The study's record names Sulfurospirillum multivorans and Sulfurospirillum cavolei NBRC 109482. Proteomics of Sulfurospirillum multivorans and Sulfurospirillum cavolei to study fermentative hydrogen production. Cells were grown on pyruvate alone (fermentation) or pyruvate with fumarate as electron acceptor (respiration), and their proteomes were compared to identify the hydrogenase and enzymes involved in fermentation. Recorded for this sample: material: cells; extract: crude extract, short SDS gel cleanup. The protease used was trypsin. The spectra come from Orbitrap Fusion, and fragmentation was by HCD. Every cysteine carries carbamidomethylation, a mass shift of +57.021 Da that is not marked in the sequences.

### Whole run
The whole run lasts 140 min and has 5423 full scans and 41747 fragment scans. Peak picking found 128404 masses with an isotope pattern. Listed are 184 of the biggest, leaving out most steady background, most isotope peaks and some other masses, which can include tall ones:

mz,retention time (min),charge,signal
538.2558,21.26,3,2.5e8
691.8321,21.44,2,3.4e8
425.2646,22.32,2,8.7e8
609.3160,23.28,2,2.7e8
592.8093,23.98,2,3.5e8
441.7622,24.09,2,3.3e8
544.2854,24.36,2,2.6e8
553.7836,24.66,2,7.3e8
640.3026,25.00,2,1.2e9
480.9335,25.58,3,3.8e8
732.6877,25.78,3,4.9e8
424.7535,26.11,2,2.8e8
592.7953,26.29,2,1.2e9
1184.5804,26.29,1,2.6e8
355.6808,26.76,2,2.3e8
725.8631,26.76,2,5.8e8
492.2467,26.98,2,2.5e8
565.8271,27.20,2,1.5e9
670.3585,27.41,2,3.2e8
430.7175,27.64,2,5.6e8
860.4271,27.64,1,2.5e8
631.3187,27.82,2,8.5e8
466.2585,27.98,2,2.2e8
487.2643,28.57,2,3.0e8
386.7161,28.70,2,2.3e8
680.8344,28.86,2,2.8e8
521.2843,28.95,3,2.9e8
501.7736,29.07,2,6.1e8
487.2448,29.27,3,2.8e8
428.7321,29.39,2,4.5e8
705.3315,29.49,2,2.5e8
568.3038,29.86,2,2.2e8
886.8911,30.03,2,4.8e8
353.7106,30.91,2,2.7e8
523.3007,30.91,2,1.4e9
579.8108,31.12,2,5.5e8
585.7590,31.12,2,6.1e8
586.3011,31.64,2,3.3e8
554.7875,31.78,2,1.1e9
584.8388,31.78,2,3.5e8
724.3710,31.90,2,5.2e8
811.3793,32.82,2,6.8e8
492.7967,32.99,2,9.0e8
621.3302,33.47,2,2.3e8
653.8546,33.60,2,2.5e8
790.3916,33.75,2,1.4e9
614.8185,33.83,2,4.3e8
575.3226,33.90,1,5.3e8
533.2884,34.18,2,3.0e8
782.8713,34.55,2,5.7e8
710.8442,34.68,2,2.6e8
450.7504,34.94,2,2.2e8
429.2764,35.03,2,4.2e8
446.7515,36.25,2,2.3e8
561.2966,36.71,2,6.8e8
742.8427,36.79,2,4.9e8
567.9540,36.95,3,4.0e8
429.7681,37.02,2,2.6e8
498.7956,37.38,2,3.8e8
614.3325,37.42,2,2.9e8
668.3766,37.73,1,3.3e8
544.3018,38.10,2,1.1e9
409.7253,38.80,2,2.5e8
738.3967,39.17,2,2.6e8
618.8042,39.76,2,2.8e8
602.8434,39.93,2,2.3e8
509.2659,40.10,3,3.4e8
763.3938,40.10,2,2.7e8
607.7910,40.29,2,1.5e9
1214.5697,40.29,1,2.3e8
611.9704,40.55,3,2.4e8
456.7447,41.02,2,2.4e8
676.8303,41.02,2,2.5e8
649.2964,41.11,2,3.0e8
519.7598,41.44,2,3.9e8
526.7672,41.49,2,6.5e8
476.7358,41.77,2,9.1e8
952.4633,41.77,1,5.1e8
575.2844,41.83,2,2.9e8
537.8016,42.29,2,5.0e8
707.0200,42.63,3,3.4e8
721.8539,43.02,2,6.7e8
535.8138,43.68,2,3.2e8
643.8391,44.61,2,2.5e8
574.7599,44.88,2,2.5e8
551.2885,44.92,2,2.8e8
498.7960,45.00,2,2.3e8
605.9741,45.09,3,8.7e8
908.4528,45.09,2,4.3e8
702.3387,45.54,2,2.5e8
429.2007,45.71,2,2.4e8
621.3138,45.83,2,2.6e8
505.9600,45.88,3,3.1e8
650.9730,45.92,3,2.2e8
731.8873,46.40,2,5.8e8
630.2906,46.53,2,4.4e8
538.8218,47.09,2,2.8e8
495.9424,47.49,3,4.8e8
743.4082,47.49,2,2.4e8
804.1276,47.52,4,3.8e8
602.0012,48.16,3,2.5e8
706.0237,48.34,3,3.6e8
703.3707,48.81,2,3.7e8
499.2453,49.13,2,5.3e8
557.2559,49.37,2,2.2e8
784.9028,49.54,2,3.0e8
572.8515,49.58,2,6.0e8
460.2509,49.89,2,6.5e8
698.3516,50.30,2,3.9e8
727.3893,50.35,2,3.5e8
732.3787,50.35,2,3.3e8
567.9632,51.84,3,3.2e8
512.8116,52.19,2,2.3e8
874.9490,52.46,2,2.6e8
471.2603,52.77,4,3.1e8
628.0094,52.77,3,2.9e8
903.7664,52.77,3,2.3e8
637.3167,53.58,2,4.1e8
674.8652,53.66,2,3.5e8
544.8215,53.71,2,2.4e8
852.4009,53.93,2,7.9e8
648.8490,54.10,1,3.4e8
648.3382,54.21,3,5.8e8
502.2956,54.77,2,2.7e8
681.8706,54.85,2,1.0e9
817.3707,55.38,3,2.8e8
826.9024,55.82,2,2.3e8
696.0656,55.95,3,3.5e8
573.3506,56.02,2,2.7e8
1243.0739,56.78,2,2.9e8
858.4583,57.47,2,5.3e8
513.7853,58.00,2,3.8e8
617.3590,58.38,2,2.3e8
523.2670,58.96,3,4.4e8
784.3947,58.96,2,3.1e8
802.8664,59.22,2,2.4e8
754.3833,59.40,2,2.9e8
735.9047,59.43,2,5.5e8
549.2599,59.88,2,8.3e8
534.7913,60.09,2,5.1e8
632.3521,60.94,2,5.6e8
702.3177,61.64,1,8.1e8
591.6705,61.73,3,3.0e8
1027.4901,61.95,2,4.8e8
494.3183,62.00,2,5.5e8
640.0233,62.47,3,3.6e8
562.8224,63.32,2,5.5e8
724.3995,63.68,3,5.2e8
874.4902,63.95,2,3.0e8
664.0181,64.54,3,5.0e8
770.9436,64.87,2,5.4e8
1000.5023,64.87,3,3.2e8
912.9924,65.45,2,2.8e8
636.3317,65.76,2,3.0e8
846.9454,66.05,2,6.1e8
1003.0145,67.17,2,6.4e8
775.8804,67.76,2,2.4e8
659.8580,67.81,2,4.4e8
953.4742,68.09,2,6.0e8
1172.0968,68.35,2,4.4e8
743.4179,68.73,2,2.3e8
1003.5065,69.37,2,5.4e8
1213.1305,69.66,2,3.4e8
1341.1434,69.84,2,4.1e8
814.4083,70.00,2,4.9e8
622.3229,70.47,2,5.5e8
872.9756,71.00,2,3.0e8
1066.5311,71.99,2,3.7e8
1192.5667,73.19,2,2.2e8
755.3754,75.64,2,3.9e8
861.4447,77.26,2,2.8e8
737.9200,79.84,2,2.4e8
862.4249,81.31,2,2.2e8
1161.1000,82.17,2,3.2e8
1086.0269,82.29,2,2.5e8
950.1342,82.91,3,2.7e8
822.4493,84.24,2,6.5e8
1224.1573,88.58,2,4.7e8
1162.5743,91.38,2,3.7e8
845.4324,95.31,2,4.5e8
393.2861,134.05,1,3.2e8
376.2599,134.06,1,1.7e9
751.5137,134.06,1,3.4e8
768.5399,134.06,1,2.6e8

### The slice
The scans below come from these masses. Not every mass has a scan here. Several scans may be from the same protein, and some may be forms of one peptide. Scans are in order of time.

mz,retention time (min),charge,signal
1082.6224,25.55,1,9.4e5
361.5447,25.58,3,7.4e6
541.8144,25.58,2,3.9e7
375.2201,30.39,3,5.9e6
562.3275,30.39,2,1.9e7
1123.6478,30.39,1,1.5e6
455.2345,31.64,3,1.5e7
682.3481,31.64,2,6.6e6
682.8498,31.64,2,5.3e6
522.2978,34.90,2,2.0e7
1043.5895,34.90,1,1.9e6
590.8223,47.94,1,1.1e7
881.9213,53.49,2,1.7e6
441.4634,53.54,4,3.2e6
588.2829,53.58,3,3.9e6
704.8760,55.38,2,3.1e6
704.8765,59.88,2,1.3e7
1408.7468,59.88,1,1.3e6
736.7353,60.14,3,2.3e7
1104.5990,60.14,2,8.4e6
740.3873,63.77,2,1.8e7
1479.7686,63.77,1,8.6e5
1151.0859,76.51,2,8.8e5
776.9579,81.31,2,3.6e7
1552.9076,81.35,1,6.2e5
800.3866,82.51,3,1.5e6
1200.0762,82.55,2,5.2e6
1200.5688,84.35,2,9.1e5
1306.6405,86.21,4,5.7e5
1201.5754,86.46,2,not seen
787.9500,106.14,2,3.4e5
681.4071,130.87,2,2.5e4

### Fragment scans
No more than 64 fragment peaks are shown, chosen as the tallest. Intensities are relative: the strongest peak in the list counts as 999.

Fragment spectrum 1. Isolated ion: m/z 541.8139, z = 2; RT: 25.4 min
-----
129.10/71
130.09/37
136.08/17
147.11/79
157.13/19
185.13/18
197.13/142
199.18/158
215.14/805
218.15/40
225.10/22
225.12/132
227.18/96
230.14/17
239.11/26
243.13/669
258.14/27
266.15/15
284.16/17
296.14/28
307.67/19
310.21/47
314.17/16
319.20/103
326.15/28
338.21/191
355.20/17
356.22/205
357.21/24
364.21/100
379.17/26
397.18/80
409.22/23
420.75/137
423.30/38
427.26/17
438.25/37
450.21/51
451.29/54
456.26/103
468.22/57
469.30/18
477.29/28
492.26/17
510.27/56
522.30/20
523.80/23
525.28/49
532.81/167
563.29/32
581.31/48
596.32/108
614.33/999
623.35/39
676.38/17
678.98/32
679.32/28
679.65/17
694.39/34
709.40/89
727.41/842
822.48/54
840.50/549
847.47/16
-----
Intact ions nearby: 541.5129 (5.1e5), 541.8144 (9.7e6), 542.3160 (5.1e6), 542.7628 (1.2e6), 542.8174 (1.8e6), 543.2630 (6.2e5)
Candidate: ELLLASHTAK, probability 0.99
Protein: Citrate lyase alpha chain (citF, A0AA86DYS8)
Peaks accounted for:
y(1)-H2O: 129.10
y(1)-NH3: 130.09
y(1): 147.11
int. LA-CO: 157.13
int. LA: 185.13
int. LL-CO: 199.18
a(2): 215.14
y(2): 218.15
int. SH: 225.10
b(2)-H2O: 225.12
int. LL: 227.18
int. HT: 239.11
b(2): 243.13
int. ASH: 296.14
y(6) 2+: 307.67
y(3): 319.20
int. SHT: 326.15
b(3)-H2O: 338.21
y(7)-H2O 2+: 355.20
b(3): 356.22
y(7) 2+: 364.21
int. ASHT: 397.18
int. LASH: 409.22
y(8) 2+: 420.75
y(4)-H2O: 438.25
b(4)-H2O: 451.29
y(4): 456.26
b(4): 469.30
y(9) 2+: 477.29
y(5)-H2O: 525.28
precursor-H2O 2+: 532.81
y(6)-H2O: 596.32
y(6): 614.33
y(7)-H2O: 709.40
y(7): 727.41
y(8)-H2O: 822.48
y(8): 840.50
b(8)-H2O: 847.47

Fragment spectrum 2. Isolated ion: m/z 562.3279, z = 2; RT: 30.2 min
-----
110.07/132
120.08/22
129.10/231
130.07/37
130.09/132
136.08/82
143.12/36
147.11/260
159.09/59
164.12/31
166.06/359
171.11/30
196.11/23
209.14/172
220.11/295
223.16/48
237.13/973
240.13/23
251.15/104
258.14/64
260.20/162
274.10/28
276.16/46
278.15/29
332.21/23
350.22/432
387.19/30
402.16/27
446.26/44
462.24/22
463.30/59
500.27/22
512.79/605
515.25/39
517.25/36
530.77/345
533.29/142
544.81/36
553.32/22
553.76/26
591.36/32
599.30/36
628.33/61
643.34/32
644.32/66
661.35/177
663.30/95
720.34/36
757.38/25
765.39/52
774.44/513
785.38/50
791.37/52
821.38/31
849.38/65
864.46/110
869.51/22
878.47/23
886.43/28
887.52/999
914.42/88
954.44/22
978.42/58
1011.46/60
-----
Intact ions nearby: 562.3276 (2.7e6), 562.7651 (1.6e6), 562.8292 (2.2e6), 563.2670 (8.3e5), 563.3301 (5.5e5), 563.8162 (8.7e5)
Candidate: VHLIQSGELK, probability 0.99
Protein: Citrate lyase alpha chain (citF, A0AA86DYS8)
Peaks accounted for:
immonium H: 110.07
y(1)-H2O: 129.10
y(1)-NH3: 130.09
y(1): 147.11
a(2): 209.14
int. HL-CO: 223.16
b(2): 237.13
int. HL: 251.15
y(5)-H2O 2+: 258.14
y(2): 260.20
int. SGE: 274.10
b(3)-H2O: 332.21
b(3): 350.22
int. SGEL: 387.19
int. QSGE: 402.16
y(4): 446.26
b(4): 463.30
y(9) 2+: 512.79
y(5): 533.29
precursor-H2O 2+: 553.32
b(5): 591.36
y(6)-H2O: 643.34
y(6)-NH3: 644.32
y(6): 661.35
y(7): 774.44
b(8): 864.46
y(8)-H2O: 869.51
y(8): 887.52
Apparently also in the isolation window: M[Oxidation]RDIMWEK [z=2] - y(2) 276.16, y(3) 462.24, b(5) 663.30, y(6) 821.38, b(6) 849.38, b(7) 978.42

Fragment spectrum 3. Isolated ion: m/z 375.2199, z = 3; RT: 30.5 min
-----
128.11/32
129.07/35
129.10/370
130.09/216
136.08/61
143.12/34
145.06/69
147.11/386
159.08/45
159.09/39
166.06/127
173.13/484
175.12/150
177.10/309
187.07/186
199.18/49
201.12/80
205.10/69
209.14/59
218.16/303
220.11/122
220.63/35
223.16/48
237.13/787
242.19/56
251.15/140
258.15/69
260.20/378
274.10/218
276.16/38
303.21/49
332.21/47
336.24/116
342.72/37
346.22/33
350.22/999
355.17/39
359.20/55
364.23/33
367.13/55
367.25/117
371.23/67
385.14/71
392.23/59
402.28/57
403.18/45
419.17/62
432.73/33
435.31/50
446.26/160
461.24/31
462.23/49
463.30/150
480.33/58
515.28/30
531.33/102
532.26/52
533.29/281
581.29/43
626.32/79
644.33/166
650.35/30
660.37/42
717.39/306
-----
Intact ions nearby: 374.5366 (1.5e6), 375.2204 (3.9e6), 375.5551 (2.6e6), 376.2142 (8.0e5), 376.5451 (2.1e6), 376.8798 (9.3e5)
The same neutral mass as scan 2, in a different charge state and at about the same time. The peaks in common include that scan's b(2), b(3), b(4), y(1), y(2), y(4) and y(5).
Candidate: VHLIQSGELK, probability 0.99
Protein: Citrate lyase alpha chain (citF, A0AA86DYS8)
Peaks accounted for:
y(1)-H2O: 129.10
y(1)-NH3: 130.09
int. SG: 145.06
y(1): 147.11
int. GE-CO: 159.08
int. GE: 187.07
a(2): 209.14
int. HL-CO: 223.16
b(2): 237.13
y(2)-H2O: 242.19
int. HL: 251.15
y(5)-H2O 2+: 258.15
y(2): 260.20
int. SGE: 274.10
b(3)-H2O: 332.21
b(3): 350.22
int. HLI: 364.23
y(3)-H2O: 371.23
b(8) 2+: 432.73
a(4): 435.31
y(4): 446.26
b(4): 463.30
y(5)-H2O: 515.28
y(5): 533.29
y(6)-NH3: 644.33
Apparently also in the isolation window: SLGFGEEVKR [z=3] - y(1) 175.12, b(2) 201.12, y(2) 303.21, y(3) 402.28, b(5) 462.23, y(4) 531.33, y(5) 660.37, y(6) 717.39

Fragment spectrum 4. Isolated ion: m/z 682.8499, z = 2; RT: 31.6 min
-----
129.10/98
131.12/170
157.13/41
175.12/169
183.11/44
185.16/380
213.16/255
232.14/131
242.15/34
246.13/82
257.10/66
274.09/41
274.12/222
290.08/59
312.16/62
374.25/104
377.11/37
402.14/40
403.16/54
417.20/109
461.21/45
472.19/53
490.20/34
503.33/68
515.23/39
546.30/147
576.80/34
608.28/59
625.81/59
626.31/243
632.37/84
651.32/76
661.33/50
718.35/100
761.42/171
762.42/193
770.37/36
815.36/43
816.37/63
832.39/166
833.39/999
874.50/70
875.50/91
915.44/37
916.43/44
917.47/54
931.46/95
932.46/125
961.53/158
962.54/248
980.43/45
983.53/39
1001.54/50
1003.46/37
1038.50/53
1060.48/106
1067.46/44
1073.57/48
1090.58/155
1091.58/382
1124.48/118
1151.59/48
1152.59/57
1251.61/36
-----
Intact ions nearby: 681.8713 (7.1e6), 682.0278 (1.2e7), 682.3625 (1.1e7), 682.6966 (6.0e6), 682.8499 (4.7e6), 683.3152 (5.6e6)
Candidate: LCESIEESIKR selected as M+1, probability 0.99
Protein: Citrate lyase alpha chain (citF, A0AA86DYS8)
Peaks accounted for:
y(1): 175.12
a(2): 246.13
b(2): 274.12
int. CES: 377.11
b(3): 403.16
b(4)-H2O: 472.19
b(4): 490.20
y(4): 503.33
y(10) 2+: 625.81
y(10) 2+ M+1: 626.31
y(5): 632.37
y(6): 761.42
y(6) M+1: 762.42
y(7): 874.50
y(7) M+1: 875.50
y(8): 961.53
y(8) M+1: 962.54
y(9): 1090.58
y(9) M+1: 1091.58

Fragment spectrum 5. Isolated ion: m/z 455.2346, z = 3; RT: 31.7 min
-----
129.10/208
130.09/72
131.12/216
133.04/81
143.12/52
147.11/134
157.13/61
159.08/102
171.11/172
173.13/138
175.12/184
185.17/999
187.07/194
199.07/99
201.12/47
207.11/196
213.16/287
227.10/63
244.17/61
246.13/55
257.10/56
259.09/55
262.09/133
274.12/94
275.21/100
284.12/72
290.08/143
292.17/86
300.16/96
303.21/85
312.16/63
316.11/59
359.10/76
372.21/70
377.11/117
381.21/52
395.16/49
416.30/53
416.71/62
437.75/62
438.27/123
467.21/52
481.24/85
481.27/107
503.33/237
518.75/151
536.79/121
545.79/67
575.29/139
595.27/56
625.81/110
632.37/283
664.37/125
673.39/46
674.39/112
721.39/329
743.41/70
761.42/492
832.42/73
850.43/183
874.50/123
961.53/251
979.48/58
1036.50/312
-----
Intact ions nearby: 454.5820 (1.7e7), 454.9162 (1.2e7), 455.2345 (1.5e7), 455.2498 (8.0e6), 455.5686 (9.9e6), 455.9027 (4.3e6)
Candidate: LCESIEESIKR, probability 0.99
Protein: Citrate lyase alpha chain (citF, A0AA86DYS8)
Peaks accounted for:
immonium C(cam): 133.04
y(1): 175.12
a(2): 246.13
b(2): 274.12
y(2): 303.21
int. CES-H2O: 359.10
y(6)-H2O 2+: 372.21
int. CES: 377.11
y(6) 2+: 381.21
y(3): 416.30
y(7) 2+: 437.75
y(8) 2+: 481.27
y(4): 503.33
y(9)-H2O 2+: 536.79
y(9) 2+: 545.79
y(10) 2+: 625.81
y(5): 632.37
y(6)-H2O: 743.41
y(6): 761.42
y(7): 874.50
y(8): 961.53
Apparently also in the isolation window: LVLGEEGPEYKK [z=3] - y(1) 147.11, b(2) 213.16, y(2) 275.21, y(3) 438.27, y(5) 664.37, y(6) 721.39, y(7) 850.43, y(8) 979.48, y(9) 1036.50

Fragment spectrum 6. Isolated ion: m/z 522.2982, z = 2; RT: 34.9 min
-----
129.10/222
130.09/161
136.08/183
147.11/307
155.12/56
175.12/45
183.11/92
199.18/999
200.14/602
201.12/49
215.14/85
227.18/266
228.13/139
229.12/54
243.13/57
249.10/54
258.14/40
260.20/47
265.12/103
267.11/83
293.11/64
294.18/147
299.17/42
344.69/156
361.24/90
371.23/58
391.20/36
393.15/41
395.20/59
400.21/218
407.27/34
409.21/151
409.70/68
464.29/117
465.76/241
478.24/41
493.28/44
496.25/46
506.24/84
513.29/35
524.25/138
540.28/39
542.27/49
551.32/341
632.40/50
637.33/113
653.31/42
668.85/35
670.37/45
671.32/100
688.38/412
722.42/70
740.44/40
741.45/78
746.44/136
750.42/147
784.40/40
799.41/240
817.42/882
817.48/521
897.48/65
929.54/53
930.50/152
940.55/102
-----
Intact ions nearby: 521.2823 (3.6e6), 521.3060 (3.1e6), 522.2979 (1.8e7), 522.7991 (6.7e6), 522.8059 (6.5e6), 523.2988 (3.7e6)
Candidate: LIEHSGLFK, probability 0.99
Protein: Citrate lyase alpha chain (citF, A0AA86DYS8)
Peaks accounted for:
y(1)-H2O: 129.10
y(1)-NH3: 130.09
y(1): 147.11
a(2): 199.18
int. IE-CO: 215.14
b(2): 227.18
int. IE: 243.13
int. EH-H2O: 249.10
int. SGL: 258.14
int. EH: 267.11
y(2): 294.18
y(6) 2+: 344.69
int. HSGL: 395.20
y(7)-H2O 2+: 400.21
y(3): 407.27
y(7) 2+: 409.21
y(4): 464.29
y(8) 2+: 465.76
b(4): 493.28
precursor-H2O 2+: 513.29
y(5): 551.32
b(6): 637.33
y(6)-H2O: 670.37
y(6): 688.38
a(7): 722.42
b(7): 750.42
y(7)-H2O: 799.41
y(7): 817.42
b(8): 897.48
y(8): 930.50

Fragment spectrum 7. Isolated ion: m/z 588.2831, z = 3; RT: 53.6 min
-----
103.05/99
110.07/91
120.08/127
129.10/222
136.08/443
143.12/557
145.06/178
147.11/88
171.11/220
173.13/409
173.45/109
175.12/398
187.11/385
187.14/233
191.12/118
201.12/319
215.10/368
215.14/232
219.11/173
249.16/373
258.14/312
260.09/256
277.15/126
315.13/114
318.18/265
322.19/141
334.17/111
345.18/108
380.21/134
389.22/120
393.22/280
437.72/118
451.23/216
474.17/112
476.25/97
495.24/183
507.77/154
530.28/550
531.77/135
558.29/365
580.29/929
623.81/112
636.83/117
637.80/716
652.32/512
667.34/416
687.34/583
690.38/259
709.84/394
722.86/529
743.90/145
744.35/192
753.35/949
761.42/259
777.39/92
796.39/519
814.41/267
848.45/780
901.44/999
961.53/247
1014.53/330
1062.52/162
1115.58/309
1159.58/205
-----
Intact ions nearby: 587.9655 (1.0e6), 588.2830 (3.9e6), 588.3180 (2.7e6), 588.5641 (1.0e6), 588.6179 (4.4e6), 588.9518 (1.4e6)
Candidate: SGLSDGMTISFHHAFR, probability 0.99
Protein: Citrate lyase alpha chain (citF, A0AA86DYS8)
Peaks accounted for:
immonium H: 110.07
immonium F: 120.08
b(2): 145.06
y(1): 175.12
b(3): 258.14
int. SDG: 260.09
y(2): 322.19
y(5) 2+: 334.17
b(4): 345.18
y(3): 393.22
y(7) 2+: 451.23
y(8) 2+: 507.77
y(4): 530.28
y(9) 2+: 558.29
y(10) 2+: 623.81
y(11) 2+: 652.32
y(5): 667.34
y(12) 2+: 709.84
y(13)-H2O 2+: 744.35
y(13) 2+: 753.35
y(6): 814.41
y(7): 901.44
y(8): 1014.53
y(9): 1115.58

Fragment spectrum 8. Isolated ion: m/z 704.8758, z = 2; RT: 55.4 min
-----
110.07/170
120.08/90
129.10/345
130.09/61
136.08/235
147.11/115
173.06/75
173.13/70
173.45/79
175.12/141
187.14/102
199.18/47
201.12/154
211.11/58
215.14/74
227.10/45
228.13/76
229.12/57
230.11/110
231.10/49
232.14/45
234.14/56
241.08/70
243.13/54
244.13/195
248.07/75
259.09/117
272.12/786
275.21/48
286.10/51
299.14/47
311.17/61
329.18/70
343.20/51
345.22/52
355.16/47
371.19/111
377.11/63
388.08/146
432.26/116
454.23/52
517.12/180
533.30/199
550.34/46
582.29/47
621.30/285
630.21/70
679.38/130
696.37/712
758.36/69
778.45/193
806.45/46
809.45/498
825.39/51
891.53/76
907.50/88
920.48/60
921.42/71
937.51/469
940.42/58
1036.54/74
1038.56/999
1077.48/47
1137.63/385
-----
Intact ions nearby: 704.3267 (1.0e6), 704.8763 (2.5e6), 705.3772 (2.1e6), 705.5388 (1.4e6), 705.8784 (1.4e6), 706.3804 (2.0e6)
Candidate: N[Deamidated]GVVTQIYTSGLR, probability 0.98
Protein: Citrate lyase alpha chain (citF, A0AA86DYS8)
Peaks accounted for:
immonium Y: 136.08
b(2): 173.06
int. VT-CO: 173.13
y(1): 175.12
int. VT: 201.12
int. TQ: 230.11
a(3): 244.13
b(3): 272.12
int. VTQ-H2O: 311.17
int. VTQ: 329.18
a(4): 343.20
y(3): 345.22
b(4): 371.19
y(4): 432.26
b(5)-H2O: 454.23
y(5): 533.30
b(6)-H2O: 582.29
y(6): 696.37
y(7): 809.45
y(8)-NH3: 920.48
y(8): 937.51
y(9): 1038.56
y(10): 1137.63

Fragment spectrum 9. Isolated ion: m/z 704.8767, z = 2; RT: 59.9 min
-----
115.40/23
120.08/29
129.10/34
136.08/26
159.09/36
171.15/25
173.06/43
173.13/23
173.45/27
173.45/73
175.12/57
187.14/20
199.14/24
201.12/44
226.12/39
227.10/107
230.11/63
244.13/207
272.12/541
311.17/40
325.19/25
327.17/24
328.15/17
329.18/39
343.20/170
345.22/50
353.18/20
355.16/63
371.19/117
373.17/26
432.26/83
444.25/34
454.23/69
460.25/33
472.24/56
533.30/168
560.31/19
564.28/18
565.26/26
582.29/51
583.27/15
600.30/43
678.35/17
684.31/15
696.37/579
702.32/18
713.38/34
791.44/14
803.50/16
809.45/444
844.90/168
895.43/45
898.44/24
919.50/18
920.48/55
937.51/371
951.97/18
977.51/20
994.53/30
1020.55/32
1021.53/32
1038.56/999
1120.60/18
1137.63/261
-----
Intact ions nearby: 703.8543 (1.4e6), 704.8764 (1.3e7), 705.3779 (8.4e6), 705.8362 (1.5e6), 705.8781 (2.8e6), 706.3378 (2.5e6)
Same precursor as scan 8, but 4 min later. The peaks in common include that scan's y(3), y(4), y(5), y(6), y(7), y(8), y(9) and y(10).
Candidate: N[Deamidated]GVVTQIYTSGLR, probability 0.99
Protein: Citrate lyase alpha chain (citF, A0AA86DYS8)
Peaks accounted for:
immonium Y: 136.08
int. VV-CO: 171.15
b(2): 173.06
int. VT-CO: 173.13
y(1): 175.12
int. VV: 199.14
int. VT: 201.12
int. TQ: 230.11
a(3): 244.13
b(3): 272.12
int. VTQ-H2O: 311.17
int. VTQ: 329.18
a(4): 343.20
y(3): 345.22
b(4)-H2O: 353.18
b(4): 371.19
y(4): 432.26
a(5): 444.25
b(5)-H2O: 454.23
y(8)-H2O 2+: 460.25
b(5): 472.24
y(5): 533.30
y(10)-H2O 2+: 560.31
b(6)-H2O: 582.29
b(6)-NH3: 583.27
b(6): 600.30
y(6): 696.37
b(7): 713.38
y(7)-H2O: 791.44
y(7): 809.45
y(8)-H2O: 919.50
y(8)-NH3: 920.48
y(8): 937.51
y(9)-H2O: 1020.55
y(9)-NH3: 1021.53
y(9): 1038.56
y(10)-NH3: 1120.60
y(10): 1137.63

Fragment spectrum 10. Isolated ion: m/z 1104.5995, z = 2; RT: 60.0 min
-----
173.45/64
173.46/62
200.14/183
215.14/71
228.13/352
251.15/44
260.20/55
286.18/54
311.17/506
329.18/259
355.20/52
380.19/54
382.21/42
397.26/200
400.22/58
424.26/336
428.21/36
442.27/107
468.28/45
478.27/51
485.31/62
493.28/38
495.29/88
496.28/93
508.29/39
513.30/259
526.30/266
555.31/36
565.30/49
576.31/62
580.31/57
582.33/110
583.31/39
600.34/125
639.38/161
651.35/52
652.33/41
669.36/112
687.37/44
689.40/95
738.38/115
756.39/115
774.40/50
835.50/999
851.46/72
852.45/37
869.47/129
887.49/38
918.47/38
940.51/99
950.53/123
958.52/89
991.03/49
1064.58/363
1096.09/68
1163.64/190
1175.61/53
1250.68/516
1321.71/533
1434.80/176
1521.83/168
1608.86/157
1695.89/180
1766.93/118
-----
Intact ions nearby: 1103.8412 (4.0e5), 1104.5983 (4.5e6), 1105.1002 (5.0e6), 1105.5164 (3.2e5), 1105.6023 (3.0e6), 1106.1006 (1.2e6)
Candidate: NLTLASSSLASVNDPVIEHIK, probability 0.99
Protein: Citrate lyase alpha chain (citF, A0AA86DYS8)
Peaks accounted for:
a(2): 200.14
int. LT: 215.14
b(2): 228.13
int. HI: 251.15
y(2): 260.20
int. TLA: 286.18
b(3)-H2O: 311.17
b(3): 329.18
int. IEH: 380.19
y(3): 397.26
b(4)-H2O: 424.26
b(4): 442.27
a(5): 485.31
int. IEHI: 493.28
b(5)-H2O: 495.29
b(5)-NH3: 496.28
y(4)-H2O: 508.29
b(5): 513.30
y(4): 526.30
int. PVIEH: 576.31
y(10) 2+: 582.33
b(6)-NH3: 583.31
b(6): 600.34
y(5): 639.38
b(7)-H2O: 669.36
b(7): 687.37
int. PVIEHI: 689.40
b(8)-H2O: 756.39
b(8): 774.40
y(7): 835.50
b(9)-H2O: 869.47
b(9): 887.49
y(18) 2+: 940.51
y(8): 950.53
b(10): 958.52
y(19) 2+: 991.03
y(9): 1064.58
precursor-NH3 2+: 1096.09
y(10): 1163.64
y(11): 1250.68
y(12): 1321.71
y(13): 1434.80
y(14): 1521.83
y(15): 1608.86
y(16): 1695.89
y(17): 1766.93

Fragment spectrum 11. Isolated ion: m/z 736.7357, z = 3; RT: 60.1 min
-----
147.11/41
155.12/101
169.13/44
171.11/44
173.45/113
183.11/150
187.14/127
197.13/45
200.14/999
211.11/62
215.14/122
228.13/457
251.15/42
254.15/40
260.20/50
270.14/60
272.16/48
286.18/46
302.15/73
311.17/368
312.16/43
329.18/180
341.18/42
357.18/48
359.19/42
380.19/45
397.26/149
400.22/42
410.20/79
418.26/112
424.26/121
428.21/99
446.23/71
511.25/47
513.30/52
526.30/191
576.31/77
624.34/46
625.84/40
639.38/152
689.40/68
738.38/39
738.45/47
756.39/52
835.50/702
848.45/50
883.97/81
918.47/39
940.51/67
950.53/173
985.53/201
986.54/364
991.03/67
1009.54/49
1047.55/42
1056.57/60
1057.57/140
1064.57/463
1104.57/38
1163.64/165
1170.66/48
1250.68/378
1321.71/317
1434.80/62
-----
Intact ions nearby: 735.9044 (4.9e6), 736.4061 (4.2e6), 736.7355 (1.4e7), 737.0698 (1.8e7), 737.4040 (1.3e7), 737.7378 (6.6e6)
The same neutral mass as scan 10, at another charge and at about the same time. Recurring here: that scan's y(8), y(9), y(10), y(11), y(12), y(13), y(18) 2+ and y(19) 2+.
Candidate: NLTLASSSLASVNDPVIEHIK, probability 0.99
Protein: Citrate lyase alpha chain (citF, A0AA86DYS8)
Peaks accounted for:
y(1): 147.11
int. PV-CO: 169.13
int. LT-CO: 187.14
int. PV: 197.13
a(2): 200.14
b(2)-NH3: 211.11
int. LT: 215.14
b(2): 228.13
int. HI: 251.15
int. LAS-H2O: 254.15
y(2): 260.20
int. LAS: 272.16
int. TLA: 286.18
b(3)-H2O: 311.17
b(3)-NH3: 312.16
b(3): 329.18
int. LASS: 359.19
int. IEH: 380.19
y(3): 397.26
y(7) 2+: 418.26
b(4)-H2O: 424.26
b(5): 513.30
y(4): 526.30
int. PVIEH: 576.31
y(11) 2+: 625.84
y(5): 639.38
int. PVIEHI: 689.40
y(6): 738.45
b(8)-H2O: 756.39
y(7): 835.50
y(16) 2+: 848.45
y(17) 2+: 883.97
y(18) 2+: 940.51
y(8): 950.53
y(19) 2+: 991.03
y(9)-NH3: 1047.55
y(9): 1064.57
y(10): 1163.64
y(11): 1250.68
y(12): 1321.71
y(13): 1434.80

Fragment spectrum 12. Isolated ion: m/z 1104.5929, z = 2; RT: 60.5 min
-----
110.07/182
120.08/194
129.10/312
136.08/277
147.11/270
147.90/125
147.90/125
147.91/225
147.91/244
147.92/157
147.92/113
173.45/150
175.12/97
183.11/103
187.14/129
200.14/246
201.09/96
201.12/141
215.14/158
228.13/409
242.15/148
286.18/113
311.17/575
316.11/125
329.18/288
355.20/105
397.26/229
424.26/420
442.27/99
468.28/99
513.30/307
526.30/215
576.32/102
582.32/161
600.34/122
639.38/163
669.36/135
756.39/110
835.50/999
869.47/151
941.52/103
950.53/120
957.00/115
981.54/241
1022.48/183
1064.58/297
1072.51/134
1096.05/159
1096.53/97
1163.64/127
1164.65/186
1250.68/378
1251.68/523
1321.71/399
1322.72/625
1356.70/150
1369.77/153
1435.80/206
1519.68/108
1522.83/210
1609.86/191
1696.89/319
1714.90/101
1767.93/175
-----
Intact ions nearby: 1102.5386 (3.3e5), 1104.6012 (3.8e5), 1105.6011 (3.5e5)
The same precursor as scan 10 and at about the same time. Recurring here: scan 10's y(5), y(7), y(8), y(9), y(10), y(10) 2+, y(11) and y(12).
Candidate: NLTLASSSLASVNDPVIEHIK, probability 0.99
Protein: Citrate lyase alpha chain (citF, A0AA86DYS8)
Peaks accounted for:
immonium H: 110.07
y(1)-H2O: 129.10
y(1): 147.11
int. SL-H2O: 183.11
int. LT-CO: 187.14
a(2): 200.14
int. SL: 201.12
int. LT: 215.14
b(2): 228.13
int. TLA: 286.18
b(3)-H2O: 311.17
b(3): 329.18
y(3): 397.26
b(4)-H2O: 424.26
b(4): 442.27
b(5): 513.30
y(4): 526.30
int. PVIEH: 576.32
y(10) 2+: 582.32
b(6): 600.34
y(5): 639.38
b(7)-H2O: 669.36
b(8)-H2O: 756.39
y(7): 835.50
b(9)-H2O: 869.47
y(8): 950.53
y(9): 1064.58
y(10): 1163.64
y(11): 1250.68
y(11) M+1: 1251.68
y(12): 1321.71
y(12) M+1: 1322.72

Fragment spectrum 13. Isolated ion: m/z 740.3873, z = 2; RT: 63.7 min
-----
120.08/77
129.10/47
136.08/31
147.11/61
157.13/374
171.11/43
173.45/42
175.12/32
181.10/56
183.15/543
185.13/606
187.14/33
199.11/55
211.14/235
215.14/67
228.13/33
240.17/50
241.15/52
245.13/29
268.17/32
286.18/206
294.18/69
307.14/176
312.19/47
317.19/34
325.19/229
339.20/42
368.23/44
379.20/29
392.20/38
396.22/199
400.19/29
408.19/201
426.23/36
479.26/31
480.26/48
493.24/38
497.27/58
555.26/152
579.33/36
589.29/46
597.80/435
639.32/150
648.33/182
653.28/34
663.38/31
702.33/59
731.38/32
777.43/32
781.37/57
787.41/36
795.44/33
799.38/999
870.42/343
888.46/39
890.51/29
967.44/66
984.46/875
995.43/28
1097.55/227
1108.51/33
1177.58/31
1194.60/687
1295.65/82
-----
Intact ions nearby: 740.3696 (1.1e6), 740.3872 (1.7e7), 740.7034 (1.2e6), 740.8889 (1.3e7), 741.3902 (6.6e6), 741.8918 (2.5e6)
Candidate: ALTPINAPFFTCK, probability 0.99
Protein: Citrate lyase alpha chain (citF, A0AA86DYS8)
Peaks accounted for:
immonium F: 120.08
y(1)-H2O: 129.10
y(1): 147.11
a(2): 157.13
int. TP-CO: 171.11
int. TP-H2O: 181.10
int. PI-CO: 183.15
b(2): 185.13
int. LT-CO: 187.14
int. TP: 199.11
int. PI: 211.14
int. LT: 215.14
int. IN: 228.13
int. PF: 245.13
b(3)-H2O: 268.17
b(3): 286.18
int. LTP-H2O: 294.18
y(2): 307.14
int. LTP: 312.19
int. PIN: 325.19
int. PFF: 392.20
int. PINA: 396.22
y(6) 2+: 400.19
y(3): 408.19
int. TPIN: 426.23
int. PFFT: 493.24
y(4): 555.26
y(10)-NH3 2+: 589.29
y(10) 2+: 597.80
y(11)-H2O 2+: 639.32
y(11) 2+: 648.33
int. PFFTC: 653.28
b(7)-H2O: 663.38
y(5): 702.33
precursor-H2O 2+: 731.38
y(6)-H2O: 781.37
y(6): 799.38
y(7): 870.42
y(8)-NH3: 967.44
y(8): 984.46
y(9): 1097.55
y(10)-NH3: 1177.58
y(10): 1194.60
y(11): 1295.65

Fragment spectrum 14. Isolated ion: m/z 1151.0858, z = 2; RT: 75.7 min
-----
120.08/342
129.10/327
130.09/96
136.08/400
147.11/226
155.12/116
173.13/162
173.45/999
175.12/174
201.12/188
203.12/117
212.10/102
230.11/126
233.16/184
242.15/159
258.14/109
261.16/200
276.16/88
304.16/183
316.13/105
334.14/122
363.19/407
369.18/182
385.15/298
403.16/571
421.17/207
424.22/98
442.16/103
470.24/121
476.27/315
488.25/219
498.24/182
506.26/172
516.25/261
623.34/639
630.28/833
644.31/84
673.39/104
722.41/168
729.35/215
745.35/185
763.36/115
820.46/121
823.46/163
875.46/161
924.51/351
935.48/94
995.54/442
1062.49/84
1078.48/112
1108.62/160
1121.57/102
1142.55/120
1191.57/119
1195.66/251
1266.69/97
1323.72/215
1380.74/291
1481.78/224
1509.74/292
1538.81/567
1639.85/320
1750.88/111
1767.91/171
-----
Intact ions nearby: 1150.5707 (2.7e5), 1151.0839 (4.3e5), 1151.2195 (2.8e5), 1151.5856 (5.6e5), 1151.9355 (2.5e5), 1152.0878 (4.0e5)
Candidate: EGFSIQTGTGGASLATTVFLSEK, probability 0.99
Protein: Citrate lyase alpha chain (citF, A0AA86DYS8)
Peaks accounted for:
immonium F: 120.08
y(1)-H2O: 129.10
y(1)-NH3: 130.09
y(1): 147.11
int. SI-CO: 173.13
int. SI: 201.12
int. QT-H2O: 212.10
int. QT: 230.11
int. FL-CO: 233.16
int. IQ: 242.15
y(2)-H2O: 258.14
int. FL: 261.16
y(2): 276.16
b(3)-H2O: 316.13
b(3): 334.14
y(3): 363.19
b(4)-H2O: 403.16
b(4): 421.17
y(4): 476.27
b(5)-H2O: 516.25
y(5): 623.34
b(6)-H2O: 644.31
y(6): 722.41
b(7)-H2O: 745.35
b(7): 763.36
y(7): 823.46
y(18)-H2O 2+: 875.46
y(8): 924.51
y(9): 995.54
y(10): 1108.62
y(11): 1195.66
y(12): 1266.69
y(13): 1323.72
y(14): 1380.74
y(15): 1481.78
y(16): 1538.81
y(17): 1639.85
y(18)-NH3: 1750.88
y(18): 1767.91

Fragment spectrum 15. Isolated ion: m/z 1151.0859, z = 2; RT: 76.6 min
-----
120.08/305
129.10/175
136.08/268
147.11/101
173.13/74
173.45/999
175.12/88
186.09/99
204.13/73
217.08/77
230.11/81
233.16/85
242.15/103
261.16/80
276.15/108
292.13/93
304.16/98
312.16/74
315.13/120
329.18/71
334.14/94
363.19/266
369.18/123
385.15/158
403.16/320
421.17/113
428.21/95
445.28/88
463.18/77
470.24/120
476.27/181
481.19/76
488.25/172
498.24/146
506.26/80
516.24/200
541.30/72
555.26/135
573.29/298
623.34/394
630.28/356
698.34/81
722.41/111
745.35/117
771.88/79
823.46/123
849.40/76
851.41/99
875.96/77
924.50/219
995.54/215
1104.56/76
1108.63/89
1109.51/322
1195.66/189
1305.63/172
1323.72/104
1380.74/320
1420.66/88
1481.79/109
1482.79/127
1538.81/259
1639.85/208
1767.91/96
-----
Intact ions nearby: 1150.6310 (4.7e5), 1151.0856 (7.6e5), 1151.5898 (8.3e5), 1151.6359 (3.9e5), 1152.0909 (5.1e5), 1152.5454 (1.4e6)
Same precursor as scan 14. Recurring here: scan 14's y(10), y(11), y(13), y(14), y(15), y(16), y(17) and y(18).
Candidate: EGFSIQTGTGGASLATTVFLSEK, probability 0.99
Protein: Citrate lyase alpha chain (citF, A0AA86DYS8)
Peaks accounted for:
immonium F: 120.08
y(1)-H2O: 129.10
y(1): 147.11
int. SE: 217.08
int. QT: 230.11
int. FL-CO: 233.16
int. IQ: 242.15
int. FL: 261.16
y(2): 276.15
int. GFS: 292.13
int. SIQ: 329.18
b(3): 334.14
y(3): 363.19
b(4)-H2O: 403.16
b(4): 421.17
y(4): 476.27
b(5)-H2O: 516.24
y(5): 623.34
y(6): 722.41
b(7)-H2O: 745.35
y(7): 823.46
y(18)-NH3 2+: 875.96
y(8): 924.50
y(9): 995.54
y(10): 1108.63
y(11): 1195.66
y(13): 1323.72
y(14): 1380.74
y(15): 1481.79
y(15) M+1: 1482.79
y(16): 1538.81
y(17): 1639.85
y(18): 1767.91
Apparently also in the isolation window: NAELLVFDKENAAVLEVIQGK [z=2] - b(2) 186.09, y(2) 204.13, b(3) 315.13, b(4) 428.21, y(4) 445.28, b(5) 541.30

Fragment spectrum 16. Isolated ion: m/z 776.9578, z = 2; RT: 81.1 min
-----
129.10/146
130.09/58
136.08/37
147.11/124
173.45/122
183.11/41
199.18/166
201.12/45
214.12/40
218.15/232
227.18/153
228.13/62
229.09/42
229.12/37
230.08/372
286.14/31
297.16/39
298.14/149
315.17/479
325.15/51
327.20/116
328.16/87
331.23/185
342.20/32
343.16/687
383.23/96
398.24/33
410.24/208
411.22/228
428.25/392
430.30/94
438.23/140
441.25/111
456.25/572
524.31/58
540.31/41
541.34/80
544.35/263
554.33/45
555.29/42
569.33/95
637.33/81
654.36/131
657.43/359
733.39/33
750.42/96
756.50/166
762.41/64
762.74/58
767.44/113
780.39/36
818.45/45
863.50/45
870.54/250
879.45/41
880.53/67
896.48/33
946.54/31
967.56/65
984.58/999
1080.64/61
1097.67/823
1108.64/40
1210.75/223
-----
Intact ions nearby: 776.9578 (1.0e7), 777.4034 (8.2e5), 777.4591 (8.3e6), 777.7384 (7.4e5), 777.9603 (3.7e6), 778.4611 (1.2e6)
Candidate: GGDLLINNVINVIAK, probability 0.99
Protein: Citrate lyase alpha chain (citF, A0AA86DYS8)
Peaks accounted for:
y(1)-H2O: 129.10
y(1)-NH3: 130.09
y(1): 147.11
int. LL-CO: 199.18
y(2)-NH3: 201.12
int. NV: 214.12
y(2): 218.15
int. LL: 227.18
int. IN: 228.13
int. NN: 229.09
int. DL: 229.12
b(3): 230.08
int. GDL: 286.14
a(4): 315.17
b(4)-H2O: 325.15
int. NVI: 327.20
int. NNV: 328.16
y(3): 331.23
int. DLL: 342.20
b(4): 343.16
int. NVIA: 398.24
a(5): 428.25
y(4): 430.30
b(5)-H2O: 438.23
int. INNV: 441.25
b(5): 456.25
a(6): 541.34
y(5): 544.35
b(6): 569.33
y(6): 657.43
y(7): 756.50
b(8)-NH3: 780.39
y(8): 870.54
b(9)-NH3: 879.45
b(9): 896.48
y(9)-NH3: 967.56
y(9): 984.58
y(10)-NH3: 1080.64
y(10): 1097.67
y(11): 1210.75

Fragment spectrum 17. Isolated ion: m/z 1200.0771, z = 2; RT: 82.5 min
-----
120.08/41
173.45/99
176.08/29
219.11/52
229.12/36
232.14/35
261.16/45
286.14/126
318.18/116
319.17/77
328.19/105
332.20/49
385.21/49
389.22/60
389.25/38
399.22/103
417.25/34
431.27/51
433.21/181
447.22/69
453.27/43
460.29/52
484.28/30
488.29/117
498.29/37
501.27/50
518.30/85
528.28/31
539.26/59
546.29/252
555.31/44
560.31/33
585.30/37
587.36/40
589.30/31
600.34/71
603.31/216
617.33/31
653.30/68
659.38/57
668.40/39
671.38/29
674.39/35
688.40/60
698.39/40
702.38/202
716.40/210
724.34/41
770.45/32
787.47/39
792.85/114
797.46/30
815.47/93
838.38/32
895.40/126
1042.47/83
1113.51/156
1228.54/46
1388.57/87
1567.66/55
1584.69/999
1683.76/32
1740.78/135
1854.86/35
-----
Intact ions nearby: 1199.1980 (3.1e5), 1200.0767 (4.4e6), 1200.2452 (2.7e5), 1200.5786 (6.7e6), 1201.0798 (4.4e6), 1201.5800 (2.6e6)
Candidate: IDVAFLGVPVCDAFGNANGYSGR, probability 0.99
Protein: Citrate lyase alpha chain (citF, A0AA86DYS8)
Peaks accounted for:
immonium F: 120.08
int. AF: 219.11
b(2): 229.12
y(2): 232.14
int. FL: 261.16
int. DVA: 286.14
int. VAF: 318.18
y(3): 319.17
b(3): 328.19
int. AFL: 332.20
int. AFLG: 389.22
b(4): 399.22
int. FLGV: 417.25
int. VAFL: 431.27
int. DVAF: 433.21
a(5): 518.30
b(5)-H2O: 528.28
y(5): 539.26
b(5): 546.29
y(6): 653.30
b(6): 659.38
a(7): 688.40
b(7)-H2O: 698.39
b(7): 716.40
y(7): 724.34
a(8): 787.47
y(15) 2+: 792.85
b(8)-H2O: 797.46
b(8): 815.47
y(8): 838.38
y(9): 895.40
y(10): 1042.47
y(11): 1113.51
y(12): 1228.54
y(13): 1388.57
y(15)-NH3: 1567.66
y(15): 1584.69
y(16): 1683.76
y(17): 1740.78

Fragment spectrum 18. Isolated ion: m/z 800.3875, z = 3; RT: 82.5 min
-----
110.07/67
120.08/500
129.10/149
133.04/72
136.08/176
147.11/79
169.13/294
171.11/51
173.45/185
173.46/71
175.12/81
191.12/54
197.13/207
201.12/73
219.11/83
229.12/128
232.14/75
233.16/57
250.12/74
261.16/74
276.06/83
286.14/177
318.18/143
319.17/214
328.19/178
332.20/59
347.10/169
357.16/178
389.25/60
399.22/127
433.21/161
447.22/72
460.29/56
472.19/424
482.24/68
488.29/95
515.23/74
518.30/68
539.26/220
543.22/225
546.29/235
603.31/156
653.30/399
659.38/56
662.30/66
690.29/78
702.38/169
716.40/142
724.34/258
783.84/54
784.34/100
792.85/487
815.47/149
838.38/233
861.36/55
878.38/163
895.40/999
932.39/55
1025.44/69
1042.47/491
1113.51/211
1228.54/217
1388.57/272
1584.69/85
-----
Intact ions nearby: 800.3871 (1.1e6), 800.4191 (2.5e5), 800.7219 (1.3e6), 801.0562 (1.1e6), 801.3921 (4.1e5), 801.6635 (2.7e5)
Same neutral mass as scan 17, in a different charge state and at about the same time. The peaks in common include scan 17's y(8), y(9), y(10), y(11), y(12), y(13), y(15) and y(15) 2+.
Candidate: IDVAFLGVPVCDAFGNANGYSGR, probability 0.99
Protein: Citrate lyase alpha chain (citF, A0AA86DYS8)
Peaks accounted for:
immonium F: 120.08
immonium C(cam): 133.04
immonium Y: 136.08
int. VP-CO: 169.13
int. VA: 171.11
y(1): 175.12
int. AF-CO: 191.12
int. VP: 197.13
a(2): 201.12
int. AF: 219.11
b(2): 229.12
y(2): 232.14
int. FL-CO: 233.16
int. FL: 261.16
int. CD: 276.06
int. DVA: 286.14
int. VAF: 318.18
y(3): 319.17
b(3): 328.19
int. AFL: 332.20
int. CDA: 347.10
int. PVC: 357.16
b(4): 399.22
int. DVAF: 433.21
int. PVCD: 472.19
y(4): 482.24
a(5): 518.30
y(5): 539.26
int. PVCDA: 543.22
b(5): 546.29
y(6): 653.30
b(6): 659.38
int. PVCDAF: 690.29
b(7): 716.40
y(7): 724.34
y(15)-H2O 2+: 783.84
y(15)-NH3 2+: 784.34
y(15) 2+: 792.85
b(8): 815.47
y(8): 838.38
y(9)-NH3: 878.38
y(9): 895.40
y(10)-NH3: 1025.44
y(10): 1042.47
y(11): 1113.51
y(12): 1228.54
y(13): 1388.57
y(15): 1584.69

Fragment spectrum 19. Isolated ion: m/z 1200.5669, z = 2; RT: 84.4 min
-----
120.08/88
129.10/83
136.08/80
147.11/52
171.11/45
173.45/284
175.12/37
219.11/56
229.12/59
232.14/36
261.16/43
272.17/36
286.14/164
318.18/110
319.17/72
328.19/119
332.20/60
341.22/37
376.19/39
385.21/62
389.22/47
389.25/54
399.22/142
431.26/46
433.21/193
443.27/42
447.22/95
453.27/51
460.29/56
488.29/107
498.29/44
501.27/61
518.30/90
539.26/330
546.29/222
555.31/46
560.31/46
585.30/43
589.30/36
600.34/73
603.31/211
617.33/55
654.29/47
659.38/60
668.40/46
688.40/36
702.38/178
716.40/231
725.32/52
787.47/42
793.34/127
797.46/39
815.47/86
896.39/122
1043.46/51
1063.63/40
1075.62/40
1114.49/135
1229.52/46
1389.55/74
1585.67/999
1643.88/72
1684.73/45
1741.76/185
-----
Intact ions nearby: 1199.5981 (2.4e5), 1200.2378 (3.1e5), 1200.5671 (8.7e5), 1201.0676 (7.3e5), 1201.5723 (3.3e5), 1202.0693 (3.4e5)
Relative to scan 18, this peptide measures about 0.98 Da heavier. Shared peaks include that scan's b(5), b(6), b(7), b(8), y(1), y(2), y(3) and y(5). Moved by the same mass: scan 18's y(6) to 654.29, y(7) to 725.32, y(9) to 896.39, y(10) to 1043.46, y(11) to 1114.49.
Candidate: IDVAFLGVPVCDAFGNAN[Deamidated]GYSGR, probability 0.99
Protein: Citrate lyase alpha chain (citF, A0AA86DYS8)
Peaks accounted for:
immonium F: 120.08
immonium Y: 136.08
int. VA: 171.11
y(1): 175.12
int. AF: 219.11
b(2): 229.12
y(2): 232.14
int. FL: 261.16
int. DVA: 286.14
int. VAF: 318.18
y(3): 319.17
b(3): 328.19
int. AFL: 332.20
int. AFLG: 389.22
b(4): 399.22
int. VAFL: 431.26
int. DVAF: 433.21
a(5): 518.30
y(5): 539.26
b(5): 546.29
y(6): 654.29
b(6): 659.38
a(7): 688.40
b(7): 716.40
y(7): 725.32
a(8): 787.47
y(15) 2+: 793.34
b(8)-H2O: 797.46
b(8): 815.47
y(9): 896.39
y(10): 1043.46
y(11): 1114.49
y(12): 1229.52
y(13): 1389.55
y(15): 1585.67
y(16): 1684.73
y(17): 1741.76

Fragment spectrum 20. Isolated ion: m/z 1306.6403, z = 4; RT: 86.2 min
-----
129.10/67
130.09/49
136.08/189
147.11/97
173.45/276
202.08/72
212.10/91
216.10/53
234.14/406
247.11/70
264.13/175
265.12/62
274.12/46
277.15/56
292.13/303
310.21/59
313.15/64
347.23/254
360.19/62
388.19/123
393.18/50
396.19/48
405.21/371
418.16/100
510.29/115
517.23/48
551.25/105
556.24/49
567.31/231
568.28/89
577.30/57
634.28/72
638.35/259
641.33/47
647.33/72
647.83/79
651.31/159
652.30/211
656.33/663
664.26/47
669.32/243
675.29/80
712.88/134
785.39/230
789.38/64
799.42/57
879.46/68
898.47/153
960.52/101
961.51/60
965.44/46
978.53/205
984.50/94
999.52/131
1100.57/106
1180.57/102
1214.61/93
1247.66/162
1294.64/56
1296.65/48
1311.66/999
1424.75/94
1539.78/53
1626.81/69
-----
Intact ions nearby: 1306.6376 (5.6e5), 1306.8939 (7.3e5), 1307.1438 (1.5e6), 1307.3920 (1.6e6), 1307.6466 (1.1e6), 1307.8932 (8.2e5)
Candidate: none found

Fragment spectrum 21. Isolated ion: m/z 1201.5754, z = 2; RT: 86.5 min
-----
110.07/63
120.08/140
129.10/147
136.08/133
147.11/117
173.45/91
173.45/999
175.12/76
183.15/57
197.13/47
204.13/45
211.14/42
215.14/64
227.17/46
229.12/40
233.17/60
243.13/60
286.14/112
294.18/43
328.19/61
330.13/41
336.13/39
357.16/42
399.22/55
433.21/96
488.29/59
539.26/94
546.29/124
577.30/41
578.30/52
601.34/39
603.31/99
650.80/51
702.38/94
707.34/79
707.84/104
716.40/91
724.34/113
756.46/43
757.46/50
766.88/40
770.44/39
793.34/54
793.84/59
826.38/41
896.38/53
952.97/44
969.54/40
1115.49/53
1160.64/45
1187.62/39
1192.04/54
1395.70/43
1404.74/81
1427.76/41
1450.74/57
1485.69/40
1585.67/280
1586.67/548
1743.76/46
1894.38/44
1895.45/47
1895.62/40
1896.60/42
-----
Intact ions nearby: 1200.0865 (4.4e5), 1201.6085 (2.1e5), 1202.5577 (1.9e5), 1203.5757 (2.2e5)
Candidate: IDVAFLGVPVCDAFGN[Deamidated]ANGYSGR selected as M+2, probability 0.65; else IDVAFLGVPVCDAFGNAN[Deamidated]GYSGR selected as M+2, probability 0.10
Protein: Citrate lyase alpha chain (citF, A0AA86DYS8), if the peptide is right
Peaks accounted for, taking the likeliest candidate:
immonium F: 120.08
immonium Y: 136.08
y(1): 175.12
b(2): 229.12
int. DVA: 286.14
b(3): 328.19
int. PVC: 357.16
b(4): 399.22
int. DVAF: 433.21
y(5): 539.26
b(5): 546.29
b(7): 716.40
y(7): 724.34
y(15) 2+: 793.34
y(15) 2+ M+1: 793.84
y(9): 896.38
precursor-NH3 2+: 1192.04
y(15): 1585.67
y(15) M+1: 1586.67

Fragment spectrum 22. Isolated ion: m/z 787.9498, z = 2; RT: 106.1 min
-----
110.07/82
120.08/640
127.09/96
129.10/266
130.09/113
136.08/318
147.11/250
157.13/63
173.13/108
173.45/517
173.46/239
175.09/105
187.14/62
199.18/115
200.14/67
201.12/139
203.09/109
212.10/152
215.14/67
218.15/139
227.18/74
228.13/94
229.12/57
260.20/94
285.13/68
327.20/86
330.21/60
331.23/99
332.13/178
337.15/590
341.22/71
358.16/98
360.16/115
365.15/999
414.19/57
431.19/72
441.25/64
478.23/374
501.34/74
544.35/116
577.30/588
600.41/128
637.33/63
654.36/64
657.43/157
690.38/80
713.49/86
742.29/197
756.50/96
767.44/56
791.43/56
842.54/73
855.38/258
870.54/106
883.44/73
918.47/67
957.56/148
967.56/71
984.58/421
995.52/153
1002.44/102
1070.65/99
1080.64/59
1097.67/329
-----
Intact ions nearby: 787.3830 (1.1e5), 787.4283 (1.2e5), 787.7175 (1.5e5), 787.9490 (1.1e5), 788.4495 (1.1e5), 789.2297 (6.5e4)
Relative to scan 16, the neutral mass is about 21.98 Da heavier. The peaks in common include scan 16's y(2), y(3), y(5), y(6), y(7), y(8), y(9) and y(10). Shifted by that mass: that scan's b(4) to 365.15, b(5) to 478.23, b(9) to 918.47.
Candidate: GGDLLINNVINVIAK with a sodium ion in place of a proton (+21.982 Da); the site is not settled, probability 0.90
Protein: Citrate lyase alpha chain (citF, A0AA86DYS8)
Peaks accounted for:
y(1)-H2O: 129.10
y(1)-NH3: 130.09
y(1): 147.11
y(2)-H2O: 200.14
y(2)-NH3: 201.12
y(2): 218.15
int. NVI: 327.20
y(3): 331.23
a(4): 337.15
int. LIN: 341.22
b(4): 365.15
int. INNV: 441.25
b(5): 478.23
y(5): 544.35
y(6): 657.43
y(7): 756.50
y(8): 870.54
b(9): 918.47
y(9)-NH3: 967.56
y(9): 984.58
y(10)-NH3: 1080.64
y(10): 1097.67

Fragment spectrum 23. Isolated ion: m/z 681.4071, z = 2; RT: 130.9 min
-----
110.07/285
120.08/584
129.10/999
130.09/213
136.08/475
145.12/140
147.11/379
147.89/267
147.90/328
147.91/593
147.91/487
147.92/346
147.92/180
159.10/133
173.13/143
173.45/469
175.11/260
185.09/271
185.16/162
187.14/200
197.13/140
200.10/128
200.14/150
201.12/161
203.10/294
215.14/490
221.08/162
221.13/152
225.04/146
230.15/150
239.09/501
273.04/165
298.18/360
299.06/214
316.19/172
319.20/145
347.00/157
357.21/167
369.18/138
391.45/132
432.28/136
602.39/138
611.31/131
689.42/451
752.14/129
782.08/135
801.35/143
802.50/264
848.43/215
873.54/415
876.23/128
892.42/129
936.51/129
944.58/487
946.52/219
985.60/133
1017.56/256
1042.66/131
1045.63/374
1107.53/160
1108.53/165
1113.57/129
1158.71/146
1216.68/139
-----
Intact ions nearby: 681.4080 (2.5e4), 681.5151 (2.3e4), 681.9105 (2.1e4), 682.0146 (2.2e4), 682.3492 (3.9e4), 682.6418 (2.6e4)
Candidate: unidentified
Some peaks fit a peptide that may have been co-isolated: TTLTAAISAVLATK [z=2] - y(1) 147.11, b(2) 203.10, b(3) 316.19, y(3) 319.20, y(4) 432.28, y(6) 602.39, y(7) 689.42, y(8) 802.50, y(9) 873.54, y(10) 944.58, y(11) 1045.63, y(12) 1158.71

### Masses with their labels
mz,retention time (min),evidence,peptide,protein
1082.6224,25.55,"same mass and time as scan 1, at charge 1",ELLLASHTAK,citF
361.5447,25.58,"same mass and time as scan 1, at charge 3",ELLLASHTAK,citF
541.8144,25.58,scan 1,ELLLASHTAK,citF
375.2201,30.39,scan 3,VHLIQSGELK,citF
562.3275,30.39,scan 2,VHLIQSGELK,citF
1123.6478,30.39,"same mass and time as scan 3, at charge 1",VHLIQSGELK,citF
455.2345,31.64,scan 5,LCESIEESIKR,citF
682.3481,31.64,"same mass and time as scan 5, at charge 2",LCESIEESIKR,citF
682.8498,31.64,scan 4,LCESIEESIKR selected as M+1,citF
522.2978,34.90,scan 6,LIEHSGLFK,citF
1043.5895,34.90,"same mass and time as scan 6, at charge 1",LIEHSGLFK,citF
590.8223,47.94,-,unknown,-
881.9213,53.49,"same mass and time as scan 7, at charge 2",SGLSDGMTISFHHAFR,citF
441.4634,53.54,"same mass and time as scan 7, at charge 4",SGLSDGMTISFHHAFR,citF
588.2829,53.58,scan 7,SGLSDGMTISFHHAFR,citF
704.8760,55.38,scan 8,N[Deamidated]GVVTQIYTSGLR,citF
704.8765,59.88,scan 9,N[Deamidated]GVVTQIYTSGLR,citF
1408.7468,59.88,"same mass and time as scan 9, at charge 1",N[Deamidated]GVVTQIYTSGLR,citF
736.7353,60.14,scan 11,NLTLASSSLASVNDPVIEHIK,citF
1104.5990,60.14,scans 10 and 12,NLTLASSSLASVNDPVIEHIK,citF
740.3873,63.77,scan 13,ALTPINAPFFTCK,citF
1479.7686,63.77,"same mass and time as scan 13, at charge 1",ALTPINAPFFTCK,citF
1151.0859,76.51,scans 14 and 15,EGFSIQTGTGGASLATTVFLSEK,citF
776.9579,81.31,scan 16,GGDLLINNVINVIAK,citF
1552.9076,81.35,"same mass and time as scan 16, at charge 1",GGDLLINNVINVIAK,citF
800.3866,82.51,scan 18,IDVAFLGVPVCDAFGNANGYSGR,citF
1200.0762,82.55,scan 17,IDVAFLGVPVCDAFGNANGYSGR,citF
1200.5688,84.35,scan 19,IDVAFLGVPVCDAFGNAN[Deamidated]GYSGR,citF
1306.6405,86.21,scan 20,unknown,-
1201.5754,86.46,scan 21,IDVAFLGVPVCDAFGN[Deamidated]ANGYSGR selected as M+2 (uncertain),"citF, if the peptide is right"
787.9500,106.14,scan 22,"GGDLLINNVINVIAK and a sodium ion in place of a proton (+21.982 Da), position not fixed by the fragments",citF
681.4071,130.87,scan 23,unknown,-

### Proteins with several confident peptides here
- Scans 1, 2, 3, 4, 5, 6, 7, 8, 9, 10, 11, 12, 13, 14, 15, 16, 17, 18, 19 and 22: 11 peptides of Citrate lyase alpha chain (citF, A0AA86DYS8). These scans cover residues 12-24, 36-77, 82-115, 140-172 and 241-282 of its 499 residues. Scan 21 may belong here too.